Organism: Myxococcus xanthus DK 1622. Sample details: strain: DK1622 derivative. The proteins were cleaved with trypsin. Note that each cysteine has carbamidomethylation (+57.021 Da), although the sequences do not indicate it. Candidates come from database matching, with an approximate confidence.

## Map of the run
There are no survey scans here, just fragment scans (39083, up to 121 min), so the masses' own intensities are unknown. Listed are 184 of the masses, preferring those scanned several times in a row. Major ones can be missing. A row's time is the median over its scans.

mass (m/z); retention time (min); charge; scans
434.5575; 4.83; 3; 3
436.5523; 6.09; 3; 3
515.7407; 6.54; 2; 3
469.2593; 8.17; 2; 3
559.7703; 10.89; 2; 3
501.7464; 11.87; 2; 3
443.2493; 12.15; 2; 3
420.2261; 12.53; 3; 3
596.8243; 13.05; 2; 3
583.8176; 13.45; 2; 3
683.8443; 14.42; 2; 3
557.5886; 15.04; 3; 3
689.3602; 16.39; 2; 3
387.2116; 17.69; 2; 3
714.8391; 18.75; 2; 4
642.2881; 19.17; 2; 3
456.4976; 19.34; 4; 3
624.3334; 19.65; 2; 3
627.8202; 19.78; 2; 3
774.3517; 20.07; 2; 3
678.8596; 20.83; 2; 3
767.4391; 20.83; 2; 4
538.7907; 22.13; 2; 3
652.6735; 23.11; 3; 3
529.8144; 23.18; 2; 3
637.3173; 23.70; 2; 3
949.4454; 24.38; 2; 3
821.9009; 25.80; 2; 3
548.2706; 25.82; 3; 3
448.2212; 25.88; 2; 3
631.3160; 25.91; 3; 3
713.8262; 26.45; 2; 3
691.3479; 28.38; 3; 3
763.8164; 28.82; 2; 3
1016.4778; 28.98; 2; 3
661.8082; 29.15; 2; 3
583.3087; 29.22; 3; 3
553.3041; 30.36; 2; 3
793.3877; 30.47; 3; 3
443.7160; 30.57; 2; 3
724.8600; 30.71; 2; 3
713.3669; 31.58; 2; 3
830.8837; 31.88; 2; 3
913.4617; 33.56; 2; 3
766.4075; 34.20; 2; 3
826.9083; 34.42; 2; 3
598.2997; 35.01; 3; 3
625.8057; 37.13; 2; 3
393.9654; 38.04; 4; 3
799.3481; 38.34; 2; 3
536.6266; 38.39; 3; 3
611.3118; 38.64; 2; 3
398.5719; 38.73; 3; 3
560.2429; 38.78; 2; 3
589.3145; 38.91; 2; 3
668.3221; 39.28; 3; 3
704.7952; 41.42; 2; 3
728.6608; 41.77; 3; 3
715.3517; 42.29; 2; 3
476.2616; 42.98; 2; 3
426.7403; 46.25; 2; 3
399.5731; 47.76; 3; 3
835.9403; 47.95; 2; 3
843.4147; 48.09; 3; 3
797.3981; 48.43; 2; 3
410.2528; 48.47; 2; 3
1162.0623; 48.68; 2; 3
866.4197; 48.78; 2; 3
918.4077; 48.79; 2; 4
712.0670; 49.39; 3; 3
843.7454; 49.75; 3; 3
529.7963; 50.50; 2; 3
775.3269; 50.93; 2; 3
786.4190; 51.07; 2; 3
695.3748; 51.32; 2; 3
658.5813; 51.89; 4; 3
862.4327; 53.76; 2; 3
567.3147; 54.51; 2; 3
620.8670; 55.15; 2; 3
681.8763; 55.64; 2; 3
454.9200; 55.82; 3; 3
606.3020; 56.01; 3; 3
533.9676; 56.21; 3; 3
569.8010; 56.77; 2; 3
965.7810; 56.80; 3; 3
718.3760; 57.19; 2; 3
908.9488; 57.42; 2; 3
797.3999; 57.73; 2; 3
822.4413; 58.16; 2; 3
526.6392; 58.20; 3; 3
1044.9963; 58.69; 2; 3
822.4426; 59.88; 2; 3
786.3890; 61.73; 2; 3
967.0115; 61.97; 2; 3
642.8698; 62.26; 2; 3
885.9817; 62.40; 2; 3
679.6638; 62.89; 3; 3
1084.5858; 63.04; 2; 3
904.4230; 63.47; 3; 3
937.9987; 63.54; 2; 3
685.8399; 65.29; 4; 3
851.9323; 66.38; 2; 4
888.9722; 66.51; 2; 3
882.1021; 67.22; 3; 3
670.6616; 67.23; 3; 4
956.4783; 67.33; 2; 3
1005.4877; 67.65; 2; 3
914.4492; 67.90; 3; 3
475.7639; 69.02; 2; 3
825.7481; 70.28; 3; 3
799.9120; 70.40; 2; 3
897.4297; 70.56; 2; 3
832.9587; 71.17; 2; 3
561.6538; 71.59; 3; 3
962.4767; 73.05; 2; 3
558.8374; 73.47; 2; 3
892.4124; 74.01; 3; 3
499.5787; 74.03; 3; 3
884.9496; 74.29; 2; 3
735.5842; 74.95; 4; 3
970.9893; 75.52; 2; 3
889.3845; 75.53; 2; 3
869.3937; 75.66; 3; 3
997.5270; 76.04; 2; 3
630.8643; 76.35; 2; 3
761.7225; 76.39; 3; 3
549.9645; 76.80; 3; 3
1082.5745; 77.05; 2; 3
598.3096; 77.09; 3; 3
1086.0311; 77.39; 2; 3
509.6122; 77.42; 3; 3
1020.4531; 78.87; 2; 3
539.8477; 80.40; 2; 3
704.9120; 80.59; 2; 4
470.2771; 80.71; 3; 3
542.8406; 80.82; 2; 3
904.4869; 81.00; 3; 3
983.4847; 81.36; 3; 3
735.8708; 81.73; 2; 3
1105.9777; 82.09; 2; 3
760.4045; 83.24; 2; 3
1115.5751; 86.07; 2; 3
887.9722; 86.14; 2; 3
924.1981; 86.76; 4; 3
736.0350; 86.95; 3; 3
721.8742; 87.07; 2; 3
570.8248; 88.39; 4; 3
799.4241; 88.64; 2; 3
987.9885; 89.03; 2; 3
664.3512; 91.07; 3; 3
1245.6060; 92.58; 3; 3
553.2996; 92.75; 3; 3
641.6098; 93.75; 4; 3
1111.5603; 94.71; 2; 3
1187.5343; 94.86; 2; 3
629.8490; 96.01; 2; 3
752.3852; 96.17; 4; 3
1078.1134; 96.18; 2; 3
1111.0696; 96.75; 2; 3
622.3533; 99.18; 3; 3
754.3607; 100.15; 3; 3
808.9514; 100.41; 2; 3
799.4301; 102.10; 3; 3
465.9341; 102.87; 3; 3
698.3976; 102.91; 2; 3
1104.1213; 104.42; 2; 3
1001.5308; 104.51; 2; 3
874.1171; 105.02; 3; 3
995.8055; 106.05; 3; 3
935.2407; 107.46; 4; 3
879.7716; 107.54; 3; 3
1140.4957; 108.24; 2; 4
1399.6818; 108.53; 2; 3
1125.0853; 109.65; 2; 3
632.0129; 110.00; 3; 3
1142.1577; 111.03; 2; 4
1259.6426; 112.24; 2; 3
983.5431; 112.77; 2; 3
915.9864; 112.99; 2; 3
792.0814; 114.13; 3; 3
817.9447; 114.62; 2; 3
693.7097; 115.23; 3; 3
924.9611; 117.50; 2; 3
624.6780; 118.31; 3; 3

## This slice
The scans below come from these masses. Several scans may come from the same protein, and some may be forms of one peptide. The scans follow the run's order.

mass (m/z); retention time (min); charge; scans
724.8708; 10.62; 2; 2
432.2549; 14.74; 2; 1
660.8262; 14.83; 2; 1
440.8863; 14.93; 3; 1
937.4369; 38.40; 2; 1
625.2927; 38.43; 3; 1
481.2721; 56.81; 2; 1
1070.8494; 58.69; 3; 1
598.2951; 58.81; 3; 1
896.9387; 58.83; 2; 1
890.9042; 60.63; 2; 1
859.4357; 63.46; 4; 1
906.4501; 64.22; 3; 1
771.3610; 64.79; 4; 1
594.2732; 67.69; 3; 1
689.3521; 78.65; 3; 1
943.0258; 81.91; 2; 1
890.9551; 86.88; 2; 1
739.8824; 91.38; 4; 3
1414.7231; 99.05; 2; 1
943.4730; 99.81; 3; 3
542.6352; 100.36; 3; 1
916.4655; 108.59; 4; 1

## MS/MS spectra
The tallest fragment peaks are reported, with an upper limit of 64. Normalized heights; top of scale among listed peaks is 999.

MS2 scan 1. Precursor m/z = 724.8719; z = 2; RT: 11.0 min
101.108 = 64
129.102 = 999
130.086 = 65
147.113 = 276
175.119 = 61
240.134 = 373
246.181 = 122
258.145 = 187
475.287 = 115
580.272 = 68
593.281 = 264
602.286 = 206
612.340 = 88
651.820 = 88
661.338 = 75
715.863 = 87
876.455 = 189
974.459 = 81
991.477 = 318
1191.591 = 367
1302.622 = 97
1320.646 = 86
Ranked matches:
1. KETVDTYHGTAVK 0.99
Interpreted peaks:
101.108 → a1
129.102 → y1-H2O
130.086 → y1-NH3
147.113 → y1
240.134 → b2-H2O
246.181 → y2
258.145 → b2
475.287 → y5
593.281 → b11-H2O(2+)
602.286 → b11(2+)
612.340 → y6
651.820 → b12(2+)
715.863 → prec-H2O(2+)
876.455 → y8
974.459 → b8
991.477 → y9
1191.591 → y11
1302.622 → b12
1320.646 → y12

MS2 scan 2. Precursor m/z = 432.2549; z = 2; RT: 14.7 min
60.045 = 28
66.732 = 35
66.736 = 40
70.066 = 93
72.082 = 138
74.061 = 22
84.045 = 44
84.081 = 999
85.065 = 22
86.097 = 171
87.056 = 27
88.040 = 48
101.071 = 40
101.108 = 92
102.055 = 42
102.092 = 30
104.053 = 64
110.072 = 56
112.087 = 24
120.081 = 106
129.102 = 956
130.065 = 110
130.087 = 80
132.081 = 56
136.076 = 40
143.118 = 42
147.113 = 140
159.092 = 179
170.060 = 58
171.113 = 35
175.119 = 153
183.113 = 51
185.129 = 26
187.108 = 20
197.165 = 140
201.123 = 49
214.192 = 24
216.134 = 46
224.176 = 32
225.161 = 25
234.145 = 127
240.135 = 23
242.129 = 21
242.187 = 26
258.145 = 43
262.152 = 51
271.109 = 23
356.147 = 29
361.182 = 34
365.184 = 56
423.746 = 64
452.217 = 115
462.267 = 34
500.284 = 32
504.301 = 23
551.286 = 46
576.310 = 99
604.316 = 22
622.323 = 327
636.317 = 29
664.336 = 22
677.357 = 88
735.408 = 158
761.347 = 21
Ranked matches:
1. KIAVSMSK 0.99
Interpreted peaks:
60.045 → immonium S
72.082 → immonium V
84.081 → immonium K-NH3
86.097 → immonium L/I
101.108 → a1
104.053 → immonium M
129.102 → y1-H2O
130.087 → y1-NH3
147.113 → y1
214.192 → a2
216.134 → y2-H2O
224.176 → b2-H2O
225.161 → b2-NH3
234.145 → y2
240.135 → internal-AVS-H2O
242.187 → b2
258.145 → internal-AVS
365.184 → y3
452.217 → y4
551.286 → y5
604.316 → y6-H2O
622.323 → y6
735.408 → y7

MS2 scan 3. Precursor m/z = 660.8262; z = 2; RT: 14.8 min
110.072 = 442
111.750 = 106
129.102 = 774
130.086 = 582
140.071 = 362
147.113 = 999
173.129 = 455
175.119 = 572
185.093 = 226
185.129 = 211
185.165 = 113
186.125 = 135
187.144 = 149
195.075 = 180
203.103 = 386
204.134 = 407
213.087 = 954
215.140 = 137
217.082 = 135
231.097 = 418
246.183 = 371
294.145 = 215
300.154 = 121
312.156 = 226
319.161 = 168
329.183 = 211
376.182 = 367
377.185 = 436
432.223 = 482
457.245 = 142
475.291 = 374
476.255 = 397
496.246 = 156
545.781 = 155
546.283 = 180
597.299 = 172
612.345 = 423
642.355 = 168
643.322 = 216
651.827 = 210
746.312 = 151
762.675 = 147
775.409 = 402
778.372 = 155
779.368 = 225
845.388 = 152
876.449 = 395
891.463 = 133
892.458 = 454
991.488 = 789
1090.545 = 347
Relative to scan 1, the neutral mass is about 128.09 Da lighter. Recurring here: scan 1's y1, y2, y5, y6, y8 and y9.
Ranked matches:
1. ETVDTYHGTAVK 0.99
Interpreted peaks:
110.072 → immonium H
129.102 → y1-H2O
130.086 → y1-NH3
147.113 → y1
203.103 → a2
213.087 → b2-H2O
217.082 → internal-DT
231.097 → b2
246.183 → y2
312.156 → b3-H2O
329.183 → internal-GTAV
475.291 → y5
496.246 → y9(2+)
545.781 → y10(2+)
546.283 → y10(2+) M+1
612.345 → y6
651.827 → prec-H2O(2+)
775.409 → y7
876.449 → y8
991.488 → y9
1090.545 → y10

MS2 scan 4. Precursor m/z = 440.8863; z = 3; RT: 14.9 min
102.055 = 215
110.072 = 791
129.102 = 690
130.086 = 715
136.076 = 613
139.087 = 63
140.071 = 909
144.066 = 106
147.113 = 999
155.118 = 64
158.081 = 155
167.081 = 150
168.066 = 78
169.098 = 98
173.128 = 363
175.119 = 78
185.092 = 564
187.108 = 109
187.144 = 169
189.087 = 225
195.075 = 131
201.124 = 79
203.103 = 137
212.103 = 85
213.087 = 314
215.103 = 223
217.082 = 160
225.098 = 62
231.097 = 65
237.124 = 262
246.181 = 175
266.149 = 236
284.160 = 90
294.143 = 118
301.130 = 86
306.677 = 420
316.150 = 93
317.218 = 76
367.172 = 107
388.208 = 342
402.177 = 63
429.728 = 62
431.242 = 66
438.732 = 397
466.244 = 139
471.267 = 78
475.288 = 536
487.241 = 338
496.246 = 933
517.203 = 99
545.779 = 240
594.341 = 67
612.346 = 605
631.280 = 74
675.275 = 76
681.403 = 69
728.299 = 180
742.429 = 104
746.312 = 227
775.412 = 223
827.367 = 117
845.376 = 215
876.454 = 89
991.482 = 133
The same neutral mass as scan 3, in a different charge state and at about the same time. Recurring here: that scan's y2, y5, y6, y7, y8, y9, y9(2+) and y10(2+).
Ranked matches:
1. ETVDTYHGTAVK 0.99
Interpreted peaks:
102.055 → a1
110.072 → immonium H
129.102 → y1-H2O
130.086 → y1-NH3
136.076 → immonium Y
147.113 → y1
187.108 → internal-VD-CO
189.087 → internal-DT-CO
201.124 → y4-NH3(2+)
203.103 → a2
213.087 → b2-H2O
215.103 → internal-VD
217.082 → internal-DT
231.097 → b2
246.181 → y2
301.130 → internal-YH
306.677 → y6(2+)
316.150 → internal-TVD
317.218 → y3
367.172 → internal-HGTA
388.208 → y7(2+)
402.177 → internal-TYH
429.728 → y8-H2O(2+)
438.732 → y8(2+)
475.288 → y5
487.241 → y9-H2O(2+)
496.246 → y9(2+)
517.203 → internal-DTYH
545.779 → y10(2+)
594.341 → y6-H2O
612.346 → y6
775.412 → y7
876.454 → y8
991.482 → y9

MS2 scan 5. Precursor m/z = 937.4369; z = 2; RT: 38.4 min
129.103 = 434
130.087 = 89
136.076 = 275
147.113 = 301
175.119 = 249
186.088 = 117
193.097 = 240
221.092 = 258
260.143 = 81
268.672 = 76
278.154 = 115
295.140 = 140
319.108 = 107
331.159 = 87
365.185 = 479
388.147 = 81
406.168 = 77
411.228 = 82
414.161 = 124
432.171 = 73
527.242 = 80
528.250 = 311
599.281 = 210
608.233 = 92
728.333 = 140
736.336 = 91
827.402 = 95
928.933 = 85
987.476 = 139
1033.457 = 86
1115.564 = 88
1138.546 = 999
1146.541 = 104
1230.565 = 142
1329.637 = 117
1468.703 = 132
Ranked matches:
1. GYGQSDKPEAIEAYSMK 0.99
Interpreted peaks:
129.103 → y1-H2O
130.087 → y1-NH3
136.076 → immonium Y
147.113 → y1
186.088 → internal-GQ
193.097 → a2
221.092 → b2
260.143 → y2-H2O
278.154 → y2
331.159 → internal-SDK
365.185 → y3
388.147 → internal-GQSD
406.168 → b4
528.250 → y4
599.281 → y5
608.233 → b6
728.333 → y6
736.336 → b7
827.402 → y15(2+)
928.933 → prec-NH3(2+)
1033.457 → b10
1138.546 → y10
1146.541 → b11
1468.703 → y13

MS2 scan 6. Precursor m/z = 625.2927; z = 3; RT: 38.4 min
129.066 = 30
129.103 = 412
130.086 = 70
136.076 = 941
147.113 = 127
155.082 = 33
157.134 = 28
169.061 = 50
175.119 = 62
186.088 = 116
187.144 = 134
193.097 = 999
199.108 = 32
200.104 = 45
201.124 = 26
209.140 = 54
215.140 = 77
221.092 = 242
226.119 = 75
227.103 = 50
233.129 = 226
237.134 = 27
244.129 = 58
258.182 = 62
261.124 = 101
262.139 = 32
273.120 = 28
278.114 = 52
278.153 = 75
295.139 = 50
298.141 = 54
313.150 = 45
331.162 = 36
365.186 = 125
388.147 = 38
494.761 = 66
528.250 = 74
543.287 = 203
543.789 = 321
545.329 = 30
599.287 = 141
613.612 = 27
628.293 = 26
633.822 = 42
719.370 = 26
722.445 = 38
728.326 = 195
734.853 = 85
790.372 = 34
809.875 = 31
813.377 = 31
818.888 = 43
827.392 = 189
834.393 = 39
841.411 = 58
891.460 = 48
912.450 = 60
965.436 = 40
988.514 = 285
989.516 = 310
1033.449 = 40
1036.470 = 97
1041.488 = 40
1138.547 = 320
Same neutral mass as scan 5, at another charge and at about the same time. Recurring here: scan 5's y1, y2, y3, y4, y5, y6, y10 and y15(2+).
Ranked matches:
1. GYGQSDKPEAIEAYSMK 0.99
Interpreted peaks:
129.103 → y1-H2O
130.086 → y1-NH3
136.076 → immonium Y
147.113 → y1
186.088 → internal-GQ
193.097 → a2
199.108 → internal-PE-CO
221.092 → b2
227.103 → internal-PE
244.129 → internal-DK
261.124 → y2-NH3
273.120 → internal-GQS
278.114 → b3
278.153 → y2
298.141 → internal-PEA
313.150 → internal-SDK-H2O
331.162 → internal-SDK
365.186 → y3
388.147 → internal-GQSD
528.250 → y4
599.287 → y5
633.822 → y11(2+)
728.326 → y6
734.853 → y13(2+)
790.372 → y14-NH3(2+)
818.888 → y15-NH3(2+)
827.392 → y15(2+)
841.411 → y7
912.450 → y8
1033.449 → b10
1041.488 → y9
1138.547 → y10
Apparently also in the isolation window: TIAMDSTEGLGR (2+, m/z 625.80): y1 175.119, b2 215.140, y7 719.370, y8 834.393, y9 965.436, y10 1036.470

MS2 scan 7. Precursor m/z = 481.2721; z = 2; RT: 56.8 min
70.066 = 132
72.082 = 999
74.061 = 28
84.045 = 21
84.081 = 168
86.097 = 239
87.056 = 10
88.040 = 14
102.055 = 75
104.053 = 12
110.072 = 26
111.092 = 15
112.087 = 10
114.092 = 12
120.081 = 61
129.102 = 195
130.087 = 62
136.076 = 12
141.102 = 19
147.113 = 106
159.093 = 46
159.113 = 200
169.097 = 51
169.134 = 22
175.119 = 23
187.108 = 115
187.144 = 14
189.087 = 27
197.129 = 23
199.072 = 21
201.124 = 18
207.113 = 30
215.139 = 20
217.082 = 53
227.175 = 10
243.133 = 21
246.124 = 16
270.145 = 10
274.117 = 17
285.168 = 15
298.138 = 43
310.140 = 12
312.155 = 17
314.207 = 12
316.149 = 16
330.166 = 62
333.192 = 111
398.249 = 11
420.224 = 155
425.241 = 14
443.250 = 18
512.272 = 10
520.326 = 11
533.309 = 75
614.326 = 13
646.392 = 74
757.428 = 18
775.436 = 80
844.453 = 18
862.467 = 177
Ranked matches:
1. VSELLSWK 0.99
Interpreted peaks:
72.082 → immonium V
84.045 → immonium E-H2O
84.081 → immonium K-NH3
86.097 → immonium L/I
102.055 → immonium E
129.102 → y1-H2O
130.087 → y1-NH3
147.113 → y1
159.093 → immonium W
159.113 → a2
169.097 → b2-H2O
187.108 → b2
189.087 → internal-SE-CO
199.072 → internal-SE-H2O
201.124 → internal-LS
215.139 → internal-EL-CO
217.082 → internal-SE
227.175 → internal-LL
243.133 → internal-EL
246.124 → internal-SW-CO
274.117 → internal-SW
298.138 → b3-H2O
312.155 → internal-SEL-H2O
314.207 → internal-LLS
316.149 → b3
330.166 → internal-SEL
333.192 → y2
420.224 → y3
443.250 → internal-SELL
533.309 → y4
646.392 → y5
757.428 → y6-H2O
775.436 → y6
844.453 → y7-H2O
862.467 → y7

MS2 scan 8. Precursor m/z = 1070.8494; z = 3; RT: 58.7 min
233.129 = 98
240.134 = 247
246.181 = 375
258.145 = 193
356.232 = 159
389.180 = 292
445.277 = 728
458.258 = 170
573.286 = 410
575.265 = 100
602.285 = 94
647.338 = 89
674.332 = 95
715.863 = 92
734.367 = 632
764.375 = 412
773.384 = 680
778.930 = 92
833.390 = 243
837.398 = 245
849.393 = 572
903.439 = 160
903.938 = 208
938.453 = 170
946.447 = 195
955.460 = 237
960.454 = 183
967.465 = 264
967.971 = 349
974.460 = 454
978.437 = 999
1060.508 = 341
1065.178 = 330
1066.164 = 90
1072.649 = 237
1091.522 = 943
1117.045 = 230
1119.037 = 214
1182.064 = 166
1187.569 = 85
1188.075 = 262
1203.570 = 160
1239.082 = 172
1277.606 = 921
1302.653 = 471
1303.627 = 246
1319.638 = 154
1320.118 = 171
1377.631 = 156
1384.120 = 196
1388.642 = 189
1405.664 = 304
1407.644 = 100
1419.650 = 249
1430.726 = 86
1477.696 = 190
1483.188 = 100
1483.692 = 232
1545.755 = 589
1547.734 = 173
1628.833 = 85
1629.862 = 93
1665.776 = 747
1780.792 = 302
Compared with scan 1, this peptide measures about 1761.80 Da heavier. Recurring here: scan 1's b2, b8, b11(2+) and y2.
Ranked matches:
1. KETVDTYHGTAVKDPYQWLEDSSDAQVK 0.99
Interpreted peaks:
240.134 → b2-H2O
246.181 → y2
258.145 → b2
356.232 → y3-H2O
389.180 → internal-PYQ
445.277 → y4
458.258 → b4
573.286 → b5
602.285 → b11(2+)
647.338 → y6
674.332 → b6
715.863 → b13(2+)
734.367 → y7
764.375 → b14-H2O(2+)
773.384 → b14(2+)
833.390 → y14(2+)
837.398 → b7
849.393 → y8
903.439 → b16(2+)
903.938 → b16(2+) M+1
946.447 → y16-NH3(2+)
967.465 → b17(2+)
967.971 → b17(2+) M+1
974.460 → b8
978.437 → y9
1060.508 → b18(2+)
1065.178 → prec-NH3(3+)
1091.522 → y10
1117.045 → b19(2+)
1119.037 → y20(2+)
1187.569 → y21(2+)
1203.570 → b11
1239.082 → b21(2+)
1277.606 → y11
1319.638 → y23(2+)
1388.642 → y12-NH3
1405.664 → y12
1430.726 → b13
1483.188 → b26(2+)
1483.692 → b26(2+) M+1
1545.755 → b14
1665.776 → y14
1780.792 → y15

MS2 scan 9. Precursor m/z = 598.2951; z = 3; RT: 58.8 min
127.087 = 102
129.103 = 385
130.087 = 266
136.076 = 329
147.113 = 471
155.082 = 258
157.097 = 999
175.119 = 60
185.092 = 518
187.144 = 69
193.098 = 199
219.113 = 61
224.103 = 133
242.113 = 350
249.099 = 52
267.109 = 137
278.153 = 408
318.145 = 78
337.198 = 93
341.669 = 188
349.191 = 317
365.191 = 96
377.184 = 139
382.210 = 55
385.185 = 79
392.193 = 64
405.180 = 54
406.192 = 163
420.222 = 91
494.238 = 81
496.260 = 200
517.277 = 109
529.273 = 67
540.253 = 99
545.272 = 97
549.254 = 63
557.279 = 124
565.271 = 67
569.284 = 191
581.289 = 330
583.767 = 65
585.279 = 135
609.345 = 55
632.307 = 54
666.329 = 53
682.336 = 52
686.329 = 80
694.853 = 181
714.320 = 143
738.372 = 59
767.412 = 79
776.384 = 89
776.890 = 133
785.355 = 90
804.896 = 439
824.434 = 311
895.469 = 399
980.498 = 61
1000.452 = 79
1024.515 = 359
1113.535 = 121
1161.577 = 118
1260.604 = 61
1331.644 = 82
Ranked matches:
1. SPGYGGLHEAGGTLFAMK 0.99
Interpreted peaks:
127.087 → internal-PG-CO
129.103 → y1-H2O
130.087 → y1-NH3
136.076 → immonium Y
147.113 → y1
155.082 → internal-PG
157.097 → a2
185.092 → b2
219.113 → internal-FA
224.103 → b3-H2O
242.113 → b3
249.099 → internal-HE-H2O
267.109 → internal-HE
278.153 → y2
318.145 → internal-PGY
349.191 → y3
365.191 → internal-GGLH
377.184 → a4
385.185 → b8(2+)
405.180 → b4
496.260 → y4
545.272 → internal-PGYGGL
569.284 → y17(3+)
581.289 → y11(2+)
583.767 → b13-H2O(2+)
609.345 → y5
632.307 → b7
694.853 → y14(2+)
767.412 → y7
776.384 → y15(2+)
776.890 → y15(2+) M+1
804.896 → y16(2+)
824.434 → y8
895.469 → y9
1024.515 → y10
1161.577 → y11

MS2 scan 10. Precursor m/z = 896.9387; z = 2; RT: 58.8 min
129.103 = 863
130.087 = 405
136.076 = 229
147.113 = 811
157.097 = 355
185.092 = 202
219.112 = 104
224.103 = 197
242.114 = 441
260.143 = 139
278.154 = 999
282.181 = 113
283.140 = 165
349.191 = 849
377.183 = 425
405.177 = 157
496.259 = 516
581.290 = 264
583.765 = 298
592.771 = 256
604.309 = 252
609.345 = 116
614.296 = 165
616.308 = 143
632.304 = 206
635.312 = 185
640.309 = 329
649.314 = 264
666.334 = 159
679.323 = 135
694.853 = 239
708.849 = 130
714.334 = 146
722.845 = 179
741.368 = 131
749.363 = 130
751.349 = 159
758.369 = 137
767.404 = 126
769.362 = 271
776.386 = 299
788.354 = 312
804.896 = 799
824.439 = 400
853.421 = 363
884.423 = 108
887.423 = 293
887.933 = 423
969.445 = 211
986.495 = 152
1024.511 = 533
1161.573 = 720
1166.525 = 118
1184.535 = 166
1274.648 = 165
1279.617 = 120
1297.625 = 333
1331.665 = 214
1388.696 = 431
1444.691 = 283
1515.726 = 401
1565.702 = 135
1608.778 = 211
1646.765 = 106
The same neutral mass as scan 9, at another charge and at about the same time. Recurring here: that scan's y7, y8, y10, y11, y11(2+), y14(2+), y15(2+) and y16(2+).
Ranked matches:
1. SPGYGGLHEAGGTLFAMK 0.99
Interpreted peaks:
129.103 → y1-H2O
130.087 → y1-NH3
136.076 → immonium Y
147.113 → y1
157.097 → a2
185.092 → b2
219.112 → internal-FA
224.103 → b3-H2O
242.114 → b3
260.143 → y2-H2O
278.154 → y2
349.191 → y3
377.183 → a4
405.177 → b4
496.259 → y4
581.290 → y11(2+)
583.765 → b13-H2O(2+)
592.771 → b13(2+)
604.309 → a7
609.345 → y5
614.296 → b7-H2O
632.304 → b7
640.309 → b14-H2O(2+)
649.314 → b14(2+)
694.853 → y14(2+)
722.845 → b15(2+)
741.368 → a8
749.363 → b16-H2O(2+)
751.349 → b8-H2O
758.369 → b16(2+)
767.404 → y7
769.362 → b8
776.386 → y15(2+)
804.896 → y16(2+)
824.439 → y8
853.421 → y17(2+)
887.933 → prec-H2O(2+)
969.445 → b10
1024.511 → y10
1161.573 → y11
1166.525 → b13-H2O
1184.535 → b13
1274.648 → y12
1279.617 → b14-H2O
1297.625 → b14
1331.665 → y13
1388.696 → y14
1444.691 → b15
1515.726 → b16
1608.778 → y16
1646.765 → b17

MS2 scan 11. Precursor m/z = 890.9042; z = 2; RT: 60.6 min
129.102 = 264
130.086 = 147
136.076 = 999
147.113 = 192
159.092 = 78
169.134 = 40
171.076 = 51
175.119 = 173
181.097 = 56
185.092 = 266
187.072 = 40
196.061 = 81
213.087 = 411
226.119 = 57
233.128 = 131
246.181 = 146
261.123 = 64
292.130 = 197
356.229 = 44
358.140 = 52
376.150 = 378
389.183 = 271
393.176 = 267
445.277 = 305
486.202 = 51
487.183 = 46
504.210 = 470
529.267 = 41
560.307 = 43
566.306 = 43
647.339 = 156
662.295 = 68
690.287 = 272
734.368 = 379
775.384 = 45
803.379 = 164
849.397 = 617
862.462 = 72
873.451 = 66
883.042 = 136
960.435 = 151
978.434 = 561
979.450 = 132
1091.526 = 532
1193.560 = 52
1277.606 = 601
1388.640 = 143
Compared with scan 8, the neutral mass is about 1429.73 Da lighter. Shared peaks include that scan's y2, y4, y6, y7, y8, y9, y10 and y11.
Ranked matches:
1. DPYQWLEDSSDAQVK 0.99
Interpreted peaks:
129.102 → y1-H2O
130.086 → y1-NH3
136.076 → immonium Y
147.113 → y1
159.092 → immonium W
185.092 → a2
187.072 → internal-DA
213.087 → b2
233.128 → internal-PY-CO
246.181 → y2
261.123 → internal-PY
292.130 → internal-YQ
356.229 → y3-H2O
358.140 → b3-H2O
376.150 → b3
389.183 → internal-PYQ
445.277 → y4
486.202 → b4-H2O
487.183 → b4-NH3
504.210 → b4
560.307 → y5
647.339 → y6
662.295 → a5
690.287 → b5
734.368 → y7
775.384 → a6
803.379 → b6
849.397 → y8
960.435 → y9-H2O
978.434 → y9
1091.526 → y10
1277.606 → y11
1388.640 → y12-NH3

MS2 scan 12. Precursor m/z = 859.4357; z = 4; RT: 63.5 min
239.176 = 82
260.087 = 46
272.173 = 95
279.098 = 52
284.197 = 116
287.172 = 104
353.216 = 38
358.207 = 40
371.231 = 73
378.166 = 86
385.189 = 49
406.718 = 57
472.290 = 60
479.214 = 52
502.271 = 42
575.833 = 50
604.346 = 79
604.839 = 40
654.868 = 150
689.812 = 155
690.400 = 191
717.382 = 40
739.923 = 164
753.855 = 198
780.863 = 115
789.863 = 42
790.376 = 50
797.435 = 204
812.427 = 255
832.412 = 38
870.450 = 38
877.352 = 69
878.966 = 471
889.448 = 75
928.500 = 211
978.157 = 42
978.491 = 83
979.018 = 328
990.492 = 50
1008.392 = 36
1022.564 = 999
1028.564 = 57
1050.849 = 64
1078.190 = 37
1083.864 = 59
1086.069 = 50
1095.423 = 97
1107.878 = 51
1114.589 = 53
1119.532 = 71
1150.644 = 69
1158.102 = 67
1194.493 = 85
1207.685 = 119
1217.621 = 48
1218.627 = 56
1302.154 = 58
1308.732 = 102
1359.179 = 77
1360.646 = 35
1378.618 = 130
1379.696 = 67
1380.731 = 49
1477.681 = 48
Ranked matches:
1. VAVSM[+15.9949]SKNGTESGDVTVYDVATGKPLPNETVPR 0.99
Interpreted peaks:
260.087 → internal-SGD
272.173 → y2
279.098 → internal-YD
287.172 → internal-TGK
358.207 → internal-ATGK
378.166 → internal-VYD
406.718 → y7(2+)
472.290 → y4
479.214 → internal-TVYD
575.833 → y10(2+)
604.346 → y11(2+)
654.868 → y12(2+)
739.923 → y14(2+)
790.376 → b16(2+)
797.435 → y15(2+)
812.427 → y7
870.450 → y16-NH3(2+)
878.966 → y16(2+)
928.500 → y17(2+)
979.018 → y18(2+)
1022.564 → y9
1028.564 → y19(2+)
1086.069 → y20(2+)
1114.589 → y21(2+)
1158.102 → y22(2+)
1207.685 → y11
1308.732 → y12

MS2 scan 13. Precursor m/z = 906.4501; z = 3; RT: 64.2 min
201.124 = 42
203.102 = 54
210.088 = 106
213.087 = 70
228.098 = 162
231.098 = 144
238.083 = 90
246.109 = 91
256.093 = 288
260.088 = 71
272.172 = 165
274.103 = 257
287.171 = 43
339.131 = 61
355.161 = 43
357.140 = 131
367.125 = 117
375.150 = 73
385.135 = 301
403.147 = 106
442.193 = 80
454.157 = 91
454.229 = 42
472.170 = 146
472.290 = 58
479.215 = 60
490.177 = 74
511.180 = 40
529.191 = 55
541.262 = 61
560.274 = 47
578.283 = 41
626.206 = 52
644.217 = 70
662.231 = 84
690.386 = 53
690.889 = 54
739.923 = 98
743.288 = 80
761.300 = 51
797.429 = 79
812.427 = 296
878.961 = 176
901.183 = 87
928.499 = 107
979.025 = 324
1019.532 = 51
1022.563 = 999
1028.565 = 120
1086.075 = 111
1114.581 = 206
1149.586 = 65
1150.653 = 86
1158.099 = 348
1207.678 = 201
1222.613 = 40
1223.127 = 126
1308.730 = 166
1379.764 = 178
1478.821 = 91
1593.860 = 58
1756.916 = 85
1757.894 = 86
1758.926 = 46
Relative to scan 12, this peptide measures about 717.39 Da lighter. Recurring here: scan 12's y15(2+), y16(2+), y17(2+), y18(2+), y19(2+), y20(2+), y21(2+) and y22(2+).
Ranked matches:
1. N[+0.9840]GTESGDVTVYDVATGKPLPNETVPR 0.98
Interpreted peaks:
201.124 → internal-VT
203.102 → internal-TE-CO
213.087 → internal-TE-H2O
231.098 → internal-TE
246.109 → a3
256.093 → b3-H2O
260.088 → internal-SGD
272.172 → y2
274.103 → b3
287.171 → internal-TGK
375.150 → a4
385.135 → b4-H2O
403.147 → b4
442.193 → internal-PNET
454.229 → internal-LPNE
472.170 → b5-H2O
472.290 → y4
479.215 → internal-TVYD
490.177 → b5
529.191 → b6-H2O
541.262 → internal-PNETV
644.217 → b7-H2O
662.231 → b7
690.386 → y13(2+)
690.889 → y13(2+) M+1
739.923 → y14(2+)
743.288 → b8-H2O
761.300 → b8
797.429 → y15(2+)
812.427 → y7
878.961 → y16(2+)
928.499 → y17(2+)
979.025 → y18(2+)
1022.563 → y9
1028.565 → y19(2+)
1086.075 → y20(2+)
1114.581 → y21(2+)
1149.586 → y22-NH3(2+)
1150.653 → y10
1158.099 → y22(2+)
1207.678 → y11
1222.613 → y23(2+)
1308.730 → y12
1379.764 → y13
1478.821 → y14
1593.860 → y15
1756.916 → y16

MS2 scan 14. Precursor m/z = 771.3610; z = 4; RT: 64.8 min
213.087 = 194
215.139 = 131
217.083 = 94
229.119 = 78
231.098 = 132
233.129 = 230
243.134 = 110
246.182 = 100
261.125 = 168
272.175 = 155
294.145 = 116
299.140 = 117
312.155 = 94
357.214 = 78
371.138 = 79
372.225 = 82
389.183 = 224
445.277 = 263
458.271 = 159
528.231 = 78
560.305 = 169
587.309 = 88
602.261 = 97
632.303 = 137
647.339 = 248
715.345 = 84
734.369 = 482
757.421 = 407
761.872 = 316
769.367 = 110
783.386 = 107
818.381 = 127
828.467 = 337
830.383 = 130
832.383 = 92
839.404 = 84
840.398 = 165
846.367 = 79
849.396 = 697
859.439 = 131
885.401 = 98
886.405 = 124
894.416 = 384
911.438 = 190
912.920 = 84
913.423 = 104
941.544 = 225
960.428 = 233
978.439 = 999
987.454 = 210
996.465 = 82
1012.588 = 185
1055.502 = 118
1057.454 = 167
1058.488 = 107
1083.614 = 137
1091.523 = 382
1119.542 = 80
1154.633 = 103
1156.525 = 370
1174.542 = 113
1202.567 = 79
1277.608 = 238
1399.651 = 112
Relative to scan 8, the neutral mass is about 128.11 Da lighter. The peaks in common include that scan's y2, y4, y6, y7, y8, y9, y10 and y11. Moved by the same mass, divided by the ion's charge: scan 8's b8 to 846.367 (b7 here), b18(2+) to 996.465 (b17(2+) here).
Ranked matches:
1. ETVDTYHGTAVKDPYQWLEDSSDAQVK 0.99
Interpreted peaks:
213.087 → b2-H2O
215.139 → internal-LE-CO
217.083 → internal-DT
231.098 → b2
233.129 → internal-PY-CO
243.134 → internal-LE
246.182 → y2
261.125 → internal-PY
312.155 → b3-H2O
357.214 → y3-NH3
389.183 → internal-PYQ
445.277 → y4
528.231 → b5-H2O
560.305 → y5
647.339 → y6
734.369 → y7
830.383 → b15-H2O(2+)
846.367 → b7
849.396 → y8
894.416 → b16-H2O(2+)
960.428 → y9-H2O
978.439 → y9
987.454 → b17-H2O(2+)
996.465 → b17(2+)
1057.454 → b10-H2O
1091.523 → y10
1156.525 → b11-H2O
1174.542 → b11
1277.608 → y11
1399.651 → b13-H2O

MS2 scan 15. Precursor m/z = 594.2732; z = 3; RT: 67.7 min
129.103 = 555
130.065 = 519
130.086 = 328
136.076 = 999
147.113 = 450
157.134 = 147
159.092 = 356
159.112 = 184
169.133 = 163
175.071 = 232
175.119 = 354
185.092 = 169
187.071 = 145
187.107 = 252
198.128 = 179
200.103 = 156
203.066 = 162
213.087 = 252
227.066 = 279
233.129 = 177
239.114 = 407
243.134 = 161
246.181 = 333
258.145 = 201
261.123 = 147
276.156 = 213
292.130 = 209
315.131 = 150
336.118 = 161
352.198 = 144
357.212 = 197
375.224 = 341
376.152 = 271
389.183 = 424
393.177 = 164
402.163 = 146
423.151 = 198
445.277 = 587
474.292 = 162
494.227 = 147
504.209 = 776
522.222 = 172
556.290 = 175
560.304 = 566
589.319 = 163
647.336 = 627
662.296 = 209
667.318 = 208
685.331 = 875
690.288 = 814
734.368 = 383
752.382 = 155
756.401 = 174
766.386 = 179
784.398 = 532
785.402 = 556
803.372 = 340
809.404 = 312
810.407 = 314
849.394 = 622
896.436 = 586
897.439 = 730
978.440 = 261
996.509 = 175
Same neutral mass as scan 11, in a different charge state, but 7 min later. The peaks in common include that scan's y1, y2, y4, y5, y6, y7, y8 and y9.
Ranked matches:
1. DPYQWLEDSSDAQVK 0.99
Interpreted peaks:
129.103 → y1-H2O
130.086 → y1-NH3
136.076 → immonium Y
147.113 → y1
159.092 → immonium W
175.071 → internal-SS
185.092 → a2
187.071 → internal-DA
200.103 → internal-AQ
203.066 → internal-DS
213.087 → b2
233.129 → internal-PY-CO
243.134 → internal-LE
246.181 → y2
261.123 → internal-PY
292.130 → internal-YQ
315.131 → internal-DAQ
357.212 → y3-NH3
376.152 → b3
389.183 → internal-PYQ
402.163 → internal-SDAQ
445.277 → y4
504.209 → b4
560.304 → y5
647.336 → y6
662.296 → a5
690.288 → b5
734.368 → y7
803.372 → b6
849.394 → y8
978.440 → y9
Apparently also in the isolation window: HTIFGEVVSGYDVVEK (3+, m/z 593.64): b2 239.114, y2 276.156, b3 352.198, y3 375.224, y4 474.292, b5 556.290, y5 589.319, b6 685.331, y6 752.382, b7 784.398, y7 809.404, y8 896.436

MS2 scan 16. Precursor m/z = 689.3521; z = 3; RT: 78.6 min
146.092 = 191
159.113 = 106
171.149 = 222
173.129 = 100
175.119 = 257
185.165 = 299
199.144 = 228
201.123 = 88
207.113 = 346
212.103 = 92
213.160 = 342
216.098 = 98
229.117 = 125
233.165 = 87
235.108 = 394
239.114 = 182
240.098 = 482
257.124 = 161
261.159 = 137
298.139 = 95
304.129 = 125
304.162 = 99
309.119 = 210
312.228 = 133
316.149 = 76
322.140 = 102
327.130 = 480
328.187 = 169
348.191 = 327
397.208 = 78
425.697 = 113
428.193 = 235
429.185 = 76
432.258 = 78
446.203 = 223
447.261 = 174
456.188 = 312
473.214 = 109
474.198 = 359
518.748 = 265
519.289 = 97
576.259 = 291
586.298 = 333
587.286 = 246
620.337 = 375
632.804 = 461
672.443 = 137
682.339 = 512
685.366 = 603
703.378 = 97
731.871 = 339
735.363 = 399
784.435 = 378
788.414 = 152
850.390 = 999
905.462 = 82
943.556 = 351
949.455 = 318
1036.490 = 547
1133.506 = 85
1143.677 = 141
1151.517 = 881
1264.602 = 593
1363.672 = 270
Ranked matches:
1. QQSFLVVLDSVDDTSKER 0.99
Interpreted peaks:
171.149 → internal-VV-CO
175.119 → y1
185.165 → internal-LV-CO
199.144 → internal-VV
201.123 → internal-LD-CO
207.113 → internal-SF-CO
213.160 → internal-LV
216.098 → internal-QS
229.117 → internal-LD
233.165 → internal-FL-CO
235.108 → internal-SF
239.114 → b2-H2O
240.098 → b2-NH3
257.124 → b2
261.159 → internal-FL
298.139 → internal-LDS-H2O
304.162 → y2
312.228 → internal-LVV
316.149 → internal-LDS
327.130 → b3-NH3
328.187 → internal-VLD
348.191 → internal-SFL
425.697 → y7(2+)
432.258 → y3
447.261 → internal-SFLV
473.214 → b4-H2O
474.198 → b4-NH3
518.748 → y9(2+)
519.289 → y4
576.259 → y10(2+)
586.298 → b5-H2O
587.286 → b5-NH3
620.337 → y5
632.804 → y11(2+)
682.339 → y12(2+)
685.366 → b6-H2O
703.378 → b6
731.871 → y13(2+)
735.363 → y6
784.435 → b7-H2O
788.414 → y14(2+)
850.390 → y7
905.462 → y16(2+)
949.455 → y8
1036.490 → y9
1133.506 → y10-H2O
1151.517 → y10
1264.602 → y11
1363.672 → y12

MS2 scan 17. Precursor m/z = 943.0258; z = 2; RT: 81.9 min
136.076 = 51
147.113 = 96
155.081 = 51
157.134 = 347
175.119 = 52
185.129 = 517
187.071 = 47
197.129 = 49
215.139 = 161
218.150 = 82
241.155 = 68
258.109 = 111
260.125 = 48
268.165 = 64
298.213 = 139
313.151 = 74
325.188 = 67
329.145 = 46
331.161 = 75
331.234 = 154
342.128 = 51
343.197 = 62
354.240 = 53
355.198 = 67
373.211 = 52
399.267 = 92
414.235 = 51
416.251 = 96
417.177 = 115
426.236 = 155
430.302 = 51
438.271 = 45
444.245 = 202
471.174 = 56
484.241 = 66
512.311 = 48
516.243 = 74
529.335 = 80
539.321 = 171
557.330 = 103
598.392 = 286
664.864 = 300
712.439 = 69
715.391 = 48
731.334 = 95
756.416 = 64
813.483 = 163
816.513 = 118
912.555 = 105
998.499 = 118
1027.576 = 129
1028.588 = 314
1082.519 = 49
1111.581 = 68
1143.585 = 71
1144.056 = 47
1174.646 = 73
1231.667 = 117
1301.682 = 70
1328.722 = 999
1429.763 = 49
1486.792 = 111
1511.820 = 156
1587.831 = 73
Ranked matches:
1. AILTGTPGFDVTNPAVLAK 0.99
Interpreted peaks:
147.113 → y1
155.081 → internal-PG
157.134 → a2
185.129 → b2
197.129 → internal-LT-H2O
215.139 → internal-LT
218.150 → y2
260.125 → internal-TGT
268.165 → internal-PAV
298.213 → b3
313.151 → internal-TNP
331.234 → y3
373.211 → internal-LTGT
417.177 → internal-PGFD
430.302 → y4
438.271 → b5-H2O
516.243 → internal-PGFDV
529.335 → a6
539.321 → b6-H2O
557.330 → b6
598.392 → y6
664.864 → y13(2+)
712.439 → y7
715.391 → y14(2+)
813.483 → y8
912.555 → y9
1027.576 → y10
1174.646 → y11
1231.667 → y12
1328.722 → y13
1429.763 → y14
1486.792 → y15
1587.831 → y16

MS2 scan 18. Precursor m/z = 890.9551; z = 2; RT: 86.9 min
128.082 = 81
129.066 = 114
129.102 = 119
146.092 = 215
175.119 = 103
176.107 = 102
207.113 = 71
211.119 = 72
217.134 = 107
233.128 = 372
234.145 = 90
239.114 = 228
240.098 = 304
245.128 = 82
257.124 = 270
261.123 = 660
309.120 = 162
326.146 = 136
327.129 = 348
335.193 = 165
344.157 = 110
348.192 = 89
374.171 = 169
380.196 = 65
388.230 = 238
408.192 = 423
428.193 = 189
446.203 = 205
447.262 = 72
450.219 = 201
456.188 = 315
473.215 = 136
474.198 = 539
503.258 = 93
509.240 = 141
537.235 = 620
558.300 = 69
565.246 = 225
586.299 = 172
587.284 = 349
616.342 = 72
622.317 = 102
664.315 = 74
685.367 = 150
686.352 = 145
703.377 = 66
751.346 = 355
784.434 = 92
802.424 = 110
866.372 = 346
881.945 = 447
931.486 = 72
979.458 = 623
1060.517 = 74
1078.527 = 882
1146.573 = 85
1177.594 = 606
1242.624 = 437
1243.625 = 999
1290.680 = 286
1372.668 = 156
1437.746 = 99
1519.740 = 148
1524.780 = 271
Relative to scan 16, this peptide measures about 285.14 Da lighter. The peaks in common include scan 16's b2 and b6. Shifted by that mass: that scan's y4 to 234.145 (y2 here), y5 to 335.193 (y3 here), y6 to 450.219 (y4 here), y7 to 565.246 (y5 here), y8 to 664.315 (y6 here).
Ranked matches:
1. QQSFLVVLDSVDDTSK 0.99
Interpreted peaks:
129.102 → y1-H2O
234.145 → y2
239.114 → b2-H2O
240.098 → b2-NH3
257.124 → b2
326.146 → b3-H2O
327.129 → b3-NH3
335.193 → y3
344.157 → b3
348.192 → internal-SFL
447.262 → internal-SFLV
450.219 → y4
473.215 → b4-H2O
474.198 → b4-NH3
565.246 → y5
586.299 → b5-H2O
587.284 → b5-NH3
664.315 → y6
685.367 → b6-H2O
686.352 → b6-NH3
703.377 → b6
751.346 → y7
784.434 → b7-H2O
866.372 → y8
881.945 → prec-H2O(2+)
979.458 → y9
1060.517 → y10-H2O
1078.527 → y10
1177.594 → y11
1290.680 → y12
1437.746 → y13
1524.780 → y14

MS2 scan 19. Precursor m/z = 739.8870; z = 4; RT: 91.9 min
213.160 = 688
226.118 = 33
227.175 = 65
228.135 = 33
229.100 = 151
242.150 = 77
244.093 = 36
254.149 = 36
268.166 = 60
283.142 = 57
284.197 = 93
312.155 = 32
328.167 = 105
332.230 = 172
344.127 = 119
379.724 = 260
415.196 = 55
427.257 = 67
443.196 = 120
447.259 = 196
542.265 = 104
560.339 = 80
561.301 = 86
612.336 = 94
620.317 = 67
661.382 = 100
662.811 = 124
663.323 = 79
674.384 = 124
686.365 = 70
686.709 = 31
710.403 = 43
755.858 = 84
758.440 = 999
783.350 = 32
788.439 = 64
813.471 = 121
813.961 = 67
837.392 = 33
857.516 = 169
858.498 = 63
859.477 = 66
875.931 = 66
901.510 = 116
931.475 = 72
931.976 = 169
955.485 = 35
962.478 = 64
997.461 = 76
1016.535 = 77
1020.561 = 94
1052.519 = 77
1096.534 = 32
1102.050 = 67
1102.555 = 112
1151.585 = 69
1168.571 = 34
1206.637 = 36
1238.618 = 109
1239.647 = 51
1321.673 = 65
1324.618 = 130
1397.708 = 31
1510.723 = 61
Ranked matches:
1. VLVDPMVVDASGHTTIDWYVPTLDGKK 0.99
Interpreted peaks:
213.160 → b2
229.100 → internal-PM
312.155 → internal-VDP
328.167 → internal-PMV
332.230 → y3
344.127 → internal-DPM
379.724 → y7(2+)
415.196 → internal-IDW
427.257 → b4
443.196 → internal-VDPM
447.259 → y4
542.265 → internal-PMVVD
560.339 → y5
612.336 → internal-PTLDGK
661.382 → y6
758.440 → y7
857.516 → y8
875.931 → b17(2+)
1020.561 → y9
1052.519 → y19(2+)
1102.050 → y20(2+)
1102.555 → y20(2+) M+1
1151.585 → y21(2+)
1206.637 → y10
1321.673 → y11

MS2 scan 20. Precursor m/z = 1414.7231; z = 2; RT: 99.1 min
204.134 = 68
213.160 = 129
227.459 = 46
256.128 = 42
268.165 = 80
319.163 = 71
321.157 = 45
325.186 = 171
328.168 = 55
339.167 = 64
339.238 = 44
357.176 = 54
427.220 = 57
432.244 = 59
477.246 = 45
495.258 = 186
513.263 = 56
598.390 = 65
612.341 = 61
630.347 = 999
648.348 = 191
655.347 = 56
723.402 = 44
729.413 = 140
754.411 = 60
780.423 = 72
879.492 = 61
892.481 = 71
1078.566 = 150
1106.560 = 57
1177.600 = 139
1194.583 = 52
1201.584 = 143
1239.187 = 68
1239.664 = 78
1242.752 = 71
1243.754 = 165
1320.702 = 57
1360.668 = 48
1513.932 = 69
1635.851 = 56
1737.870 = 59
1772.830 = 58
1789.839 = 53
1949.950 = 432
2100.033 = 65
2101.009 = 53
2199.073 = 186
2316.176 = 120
Compared with scan 19, this peptide measures about 128.09 Da lighter. Shared peaks include scan 19's b2. Shifted by that mass: that scan's y4 to 319.163 (y3 here), y5 to 432.244 (y4 here), y7 to 630.347 (y6 here), y8 to 729.413 (y7 here), y9 to 892.481 (y8 here).
Ranked matches:
1. VLVDPMVVDASGHTTIDWYVPTLDGK 0.90
Interpreted peaks:
204.134 → y2
213.160 → b2
319.163 → y3
328.168 → internal-PMV
427.220 → internal-PTLD
432.244 → y4
612.341 → y6-H2O
630.347 → y6
655.347 → b6
729.413 → y7
754.411 → b7
892.481 → y8
1078.566 → y9
1201.584 → y22(2+)
1635.851 → b16
1772.830 → y16-NH3
2100.033 → b19
2199.073 → b20

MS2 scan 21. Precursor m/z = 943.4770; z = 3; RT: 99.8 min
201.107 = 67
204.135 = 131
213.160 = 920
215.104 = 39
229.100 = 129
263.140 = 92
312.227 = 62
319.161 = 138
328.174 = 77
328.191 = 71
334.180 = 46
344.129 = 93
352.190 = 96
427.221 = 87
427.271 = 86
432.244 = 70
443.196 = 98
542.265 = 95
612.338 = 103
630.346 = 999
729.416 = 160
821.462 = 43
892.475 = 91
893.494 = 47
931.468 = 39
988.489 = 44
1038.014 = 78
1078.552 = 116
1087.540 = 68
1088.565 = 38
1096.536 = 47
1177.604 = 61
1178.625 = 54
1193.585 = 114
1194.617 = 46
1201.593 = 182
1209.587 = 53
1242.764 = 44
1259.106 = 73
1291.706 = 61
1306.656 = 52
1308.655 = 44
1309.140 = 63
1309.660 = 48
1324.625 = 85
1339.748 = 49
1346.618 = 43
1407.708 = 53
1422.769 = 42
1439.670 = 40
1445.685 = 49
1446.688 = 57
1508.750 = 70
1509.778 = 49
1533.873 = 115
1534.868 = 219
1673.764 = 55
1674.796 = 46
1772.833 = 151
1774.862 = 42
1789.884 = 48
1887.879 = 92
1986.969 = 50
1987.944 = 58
Same neutral mass as scan 20, in a different charge state. Recurring here: that scan's y2, y3, y4, y6, y7, y8, y9 and y22(2+).
Ranked matches:
1. VLVDPMVVDASGHTTIDWYVPTLDGK 0.99
Interpreted peaks:
201.107 → internal-PM-CO
204.135 → y2
213.160 → b2
215.104 → internal-VD
229.100 → internal-PM
263.140 → internal-YV
312.227 → b3
319.161 → y3
344.129 → internal-DPM
427.221 → internal-PTLD
432.244 → y4
443.196 → internal-VDPM
542.265 → internal-PMVVD
612.338 → y6-H2O
630.346 → y6
729.416 → y7
892.475 → y8
988.489 → y18(2+)
1038.014 → y19(2+)
1078.552 → y9
1087.540 → y20(2+)
1193.585 → y10
1201.593 → y22(2+)
1259.106 → y23(2+)
1306.656 → y11
1308.655 → y24(2+)
1407.708 → y12
1508.750 → y13
1772.833 → y16-NH3
1789.884 → y16

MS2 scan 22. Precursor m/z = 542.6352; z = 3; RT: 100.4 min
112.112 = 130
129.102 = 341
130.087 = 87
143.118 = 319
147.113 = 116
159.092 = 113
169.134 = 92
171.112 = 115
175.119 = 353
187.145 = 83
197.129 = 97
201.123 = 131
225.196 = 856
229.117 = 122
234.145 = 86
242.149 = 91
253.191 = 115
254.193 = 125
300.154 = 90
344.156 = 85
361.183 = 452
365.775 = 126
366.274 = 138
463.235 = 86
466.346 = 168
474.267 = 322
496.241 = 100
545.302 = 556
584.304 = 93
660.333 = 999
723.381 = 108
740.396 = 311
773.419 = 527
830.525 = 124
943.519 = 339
Ranked matches:
1. QLVGDAVGLLDALGER 0.99
Interpreted peaks:
143.118 → internal-AV-CO
171.112 → internal-AV
175.119 → y1
201.123 → internal-LD-CO
229.117 → internal-LD
242.149 → b2
300.154 → internal-LDA
344.156 → y3-NH3
361.183 → y3
474.267 → y4
496.241 → b5-NH3
545.302 → y5
584.304 → b6
660.333 → y6
740.396 → b8
773.419 → y7
943.519 → y9

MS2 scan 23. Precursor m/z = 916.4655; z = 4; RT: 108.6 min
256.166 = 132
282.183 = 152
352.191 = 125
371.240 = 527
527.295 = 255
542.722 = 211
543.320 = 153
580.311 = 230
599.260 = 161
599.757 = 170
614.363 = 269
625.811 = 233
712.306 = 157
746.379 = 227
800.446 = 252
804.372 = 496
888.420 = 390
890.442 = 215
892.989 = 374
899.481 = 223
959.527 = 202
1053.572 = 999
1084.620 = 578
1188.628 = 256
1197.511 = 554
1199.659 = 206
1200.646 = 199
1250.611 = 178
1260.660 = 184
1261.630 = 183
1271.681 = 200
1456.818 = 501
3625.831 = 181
Ranked matches:
1. NMDRDWHELPELATAVISQPALYIVGEKDPVR 0.90
Interpreted peaks:
282.183 → internal-PAL
371.240 → y3
542.722 → b8(2+)
599.260 → b9(2+)
599.757 → b9(2+) M+1
614.363 → y5
712.306 → b11(2+)
804.372 → b13(2+)
1197.511 → b9
1456.818 → y13

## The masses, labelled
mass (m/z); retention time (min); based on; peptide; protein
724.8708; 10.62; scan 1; KETVDTYHGTAVK; prolyl oligopeptidase (Q1D7P1)
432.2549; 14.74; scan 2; KIAVSMSK; prolyl oligopeptidase (Q1D7P1)
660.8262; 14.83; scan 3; ETVDTYHGTAVK; prolyl oligopeptidase (Q1D7P1)
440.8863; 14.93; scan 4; ETVDTYHGTAVK; prolyl oligopeptidase (Q1D7P1)
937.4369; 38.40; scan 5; GYGQSDKPEAIEAYSMK; Epoxide hydrolase (Q1DBS7)
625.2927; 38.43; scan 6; GYGQSDKPEAIEAYSMK; Epoxide hydrolase (Q1DBS7)
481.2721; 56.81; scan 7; VSELLSWK; prolyl oligopeptidase (Q1D7P1)
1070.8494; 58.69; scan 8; KETVDTYHGTAVKDPYQWLEDSSDAQVK; prolyl oligopeptidase (Q1D7P1)
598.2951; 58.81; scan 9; SPGYGGLHEAGGTLFAMK; prolyl oligopeptidase (Q1D7P1)
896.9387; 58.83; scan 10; SPGYGGLHEAGGTLFAMK; prolyl oligopeptidase (Q1D7P1)
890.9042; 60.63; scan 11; DPYQWLEDSSDAQVK; prolyl oligopeptidase (Q1D7P1)
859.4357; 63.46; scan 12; VAVSM[+15.9949]SKNGTESGDVTVYDVATGKPLPNETVPR; a variant or close relative of prolyl oligopeptidase (Q1D7P1)
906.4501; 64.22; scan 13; N[+0.9840]GTESGDVTVYDVATGKPLPNETVPR; prolyl oligopeptidase (Q1D7P1)
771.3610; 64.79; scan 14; ETVDTYHGTAVKDPYQWLEDSSDAQVK; prolyl oligopeptidase (Q1D7P1)
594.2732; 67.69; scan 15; DPYQWLEDSSDAQVK; prolyl oligopeptidase (Q1D7P1)
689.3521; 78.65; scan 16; QQSFLVVLDSVDDTSKER; prolyl oligopeptidase (Q1D7P1)
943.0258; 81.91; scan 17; AILTGTPGFDVTNPAVLAK; Epoxide hydrolase (Q1DBS7)
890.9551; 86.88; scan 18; QQSFLVVLDSVDDTSK; prolyl oligopeptidase (Q1D7P1)
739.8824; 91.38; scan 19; VLVDPMVVDASGHTTIDWYVPTLDGKK; prolyl oligopeptidase (Q1D7P1)
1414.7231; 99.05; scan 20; VLVDPMVVDASGHTTIDWYVPTLDGK; prolyl oligopeptidase (Q1D7P1)
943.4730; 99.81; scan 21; VLVDPMVVDASGHTTIDWYVPTLDGK; prolyl oligopeptidase (Q1D7P1)
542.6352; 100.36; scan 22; QLVGDAVGLLDALGER; Epoxide hydrolase (Q1DBS7)
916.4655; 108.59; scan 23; NMDRDWHELPELATAVISQPALYIVGEKDPVR; Epoxide hydrolase (Q1DBS7)

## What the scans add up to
- Scans 1, 2, 3, 4, 7, 8, 9, 10, 11, 12, 13, 14, 15, 16, 18, 19, 20 and 21: 14 peptides of prolyl oligopeptidase (MXAN_3129, Q1D7P1) or of its close relatives.
- Scans 5, 6, 17, 22 and 23: 4 peptides of Epoxide hydrolase (MXAN_1644, Q1DBS7). These scans cover residues 61-93, 174-192 and 238-269 of its 318 residues.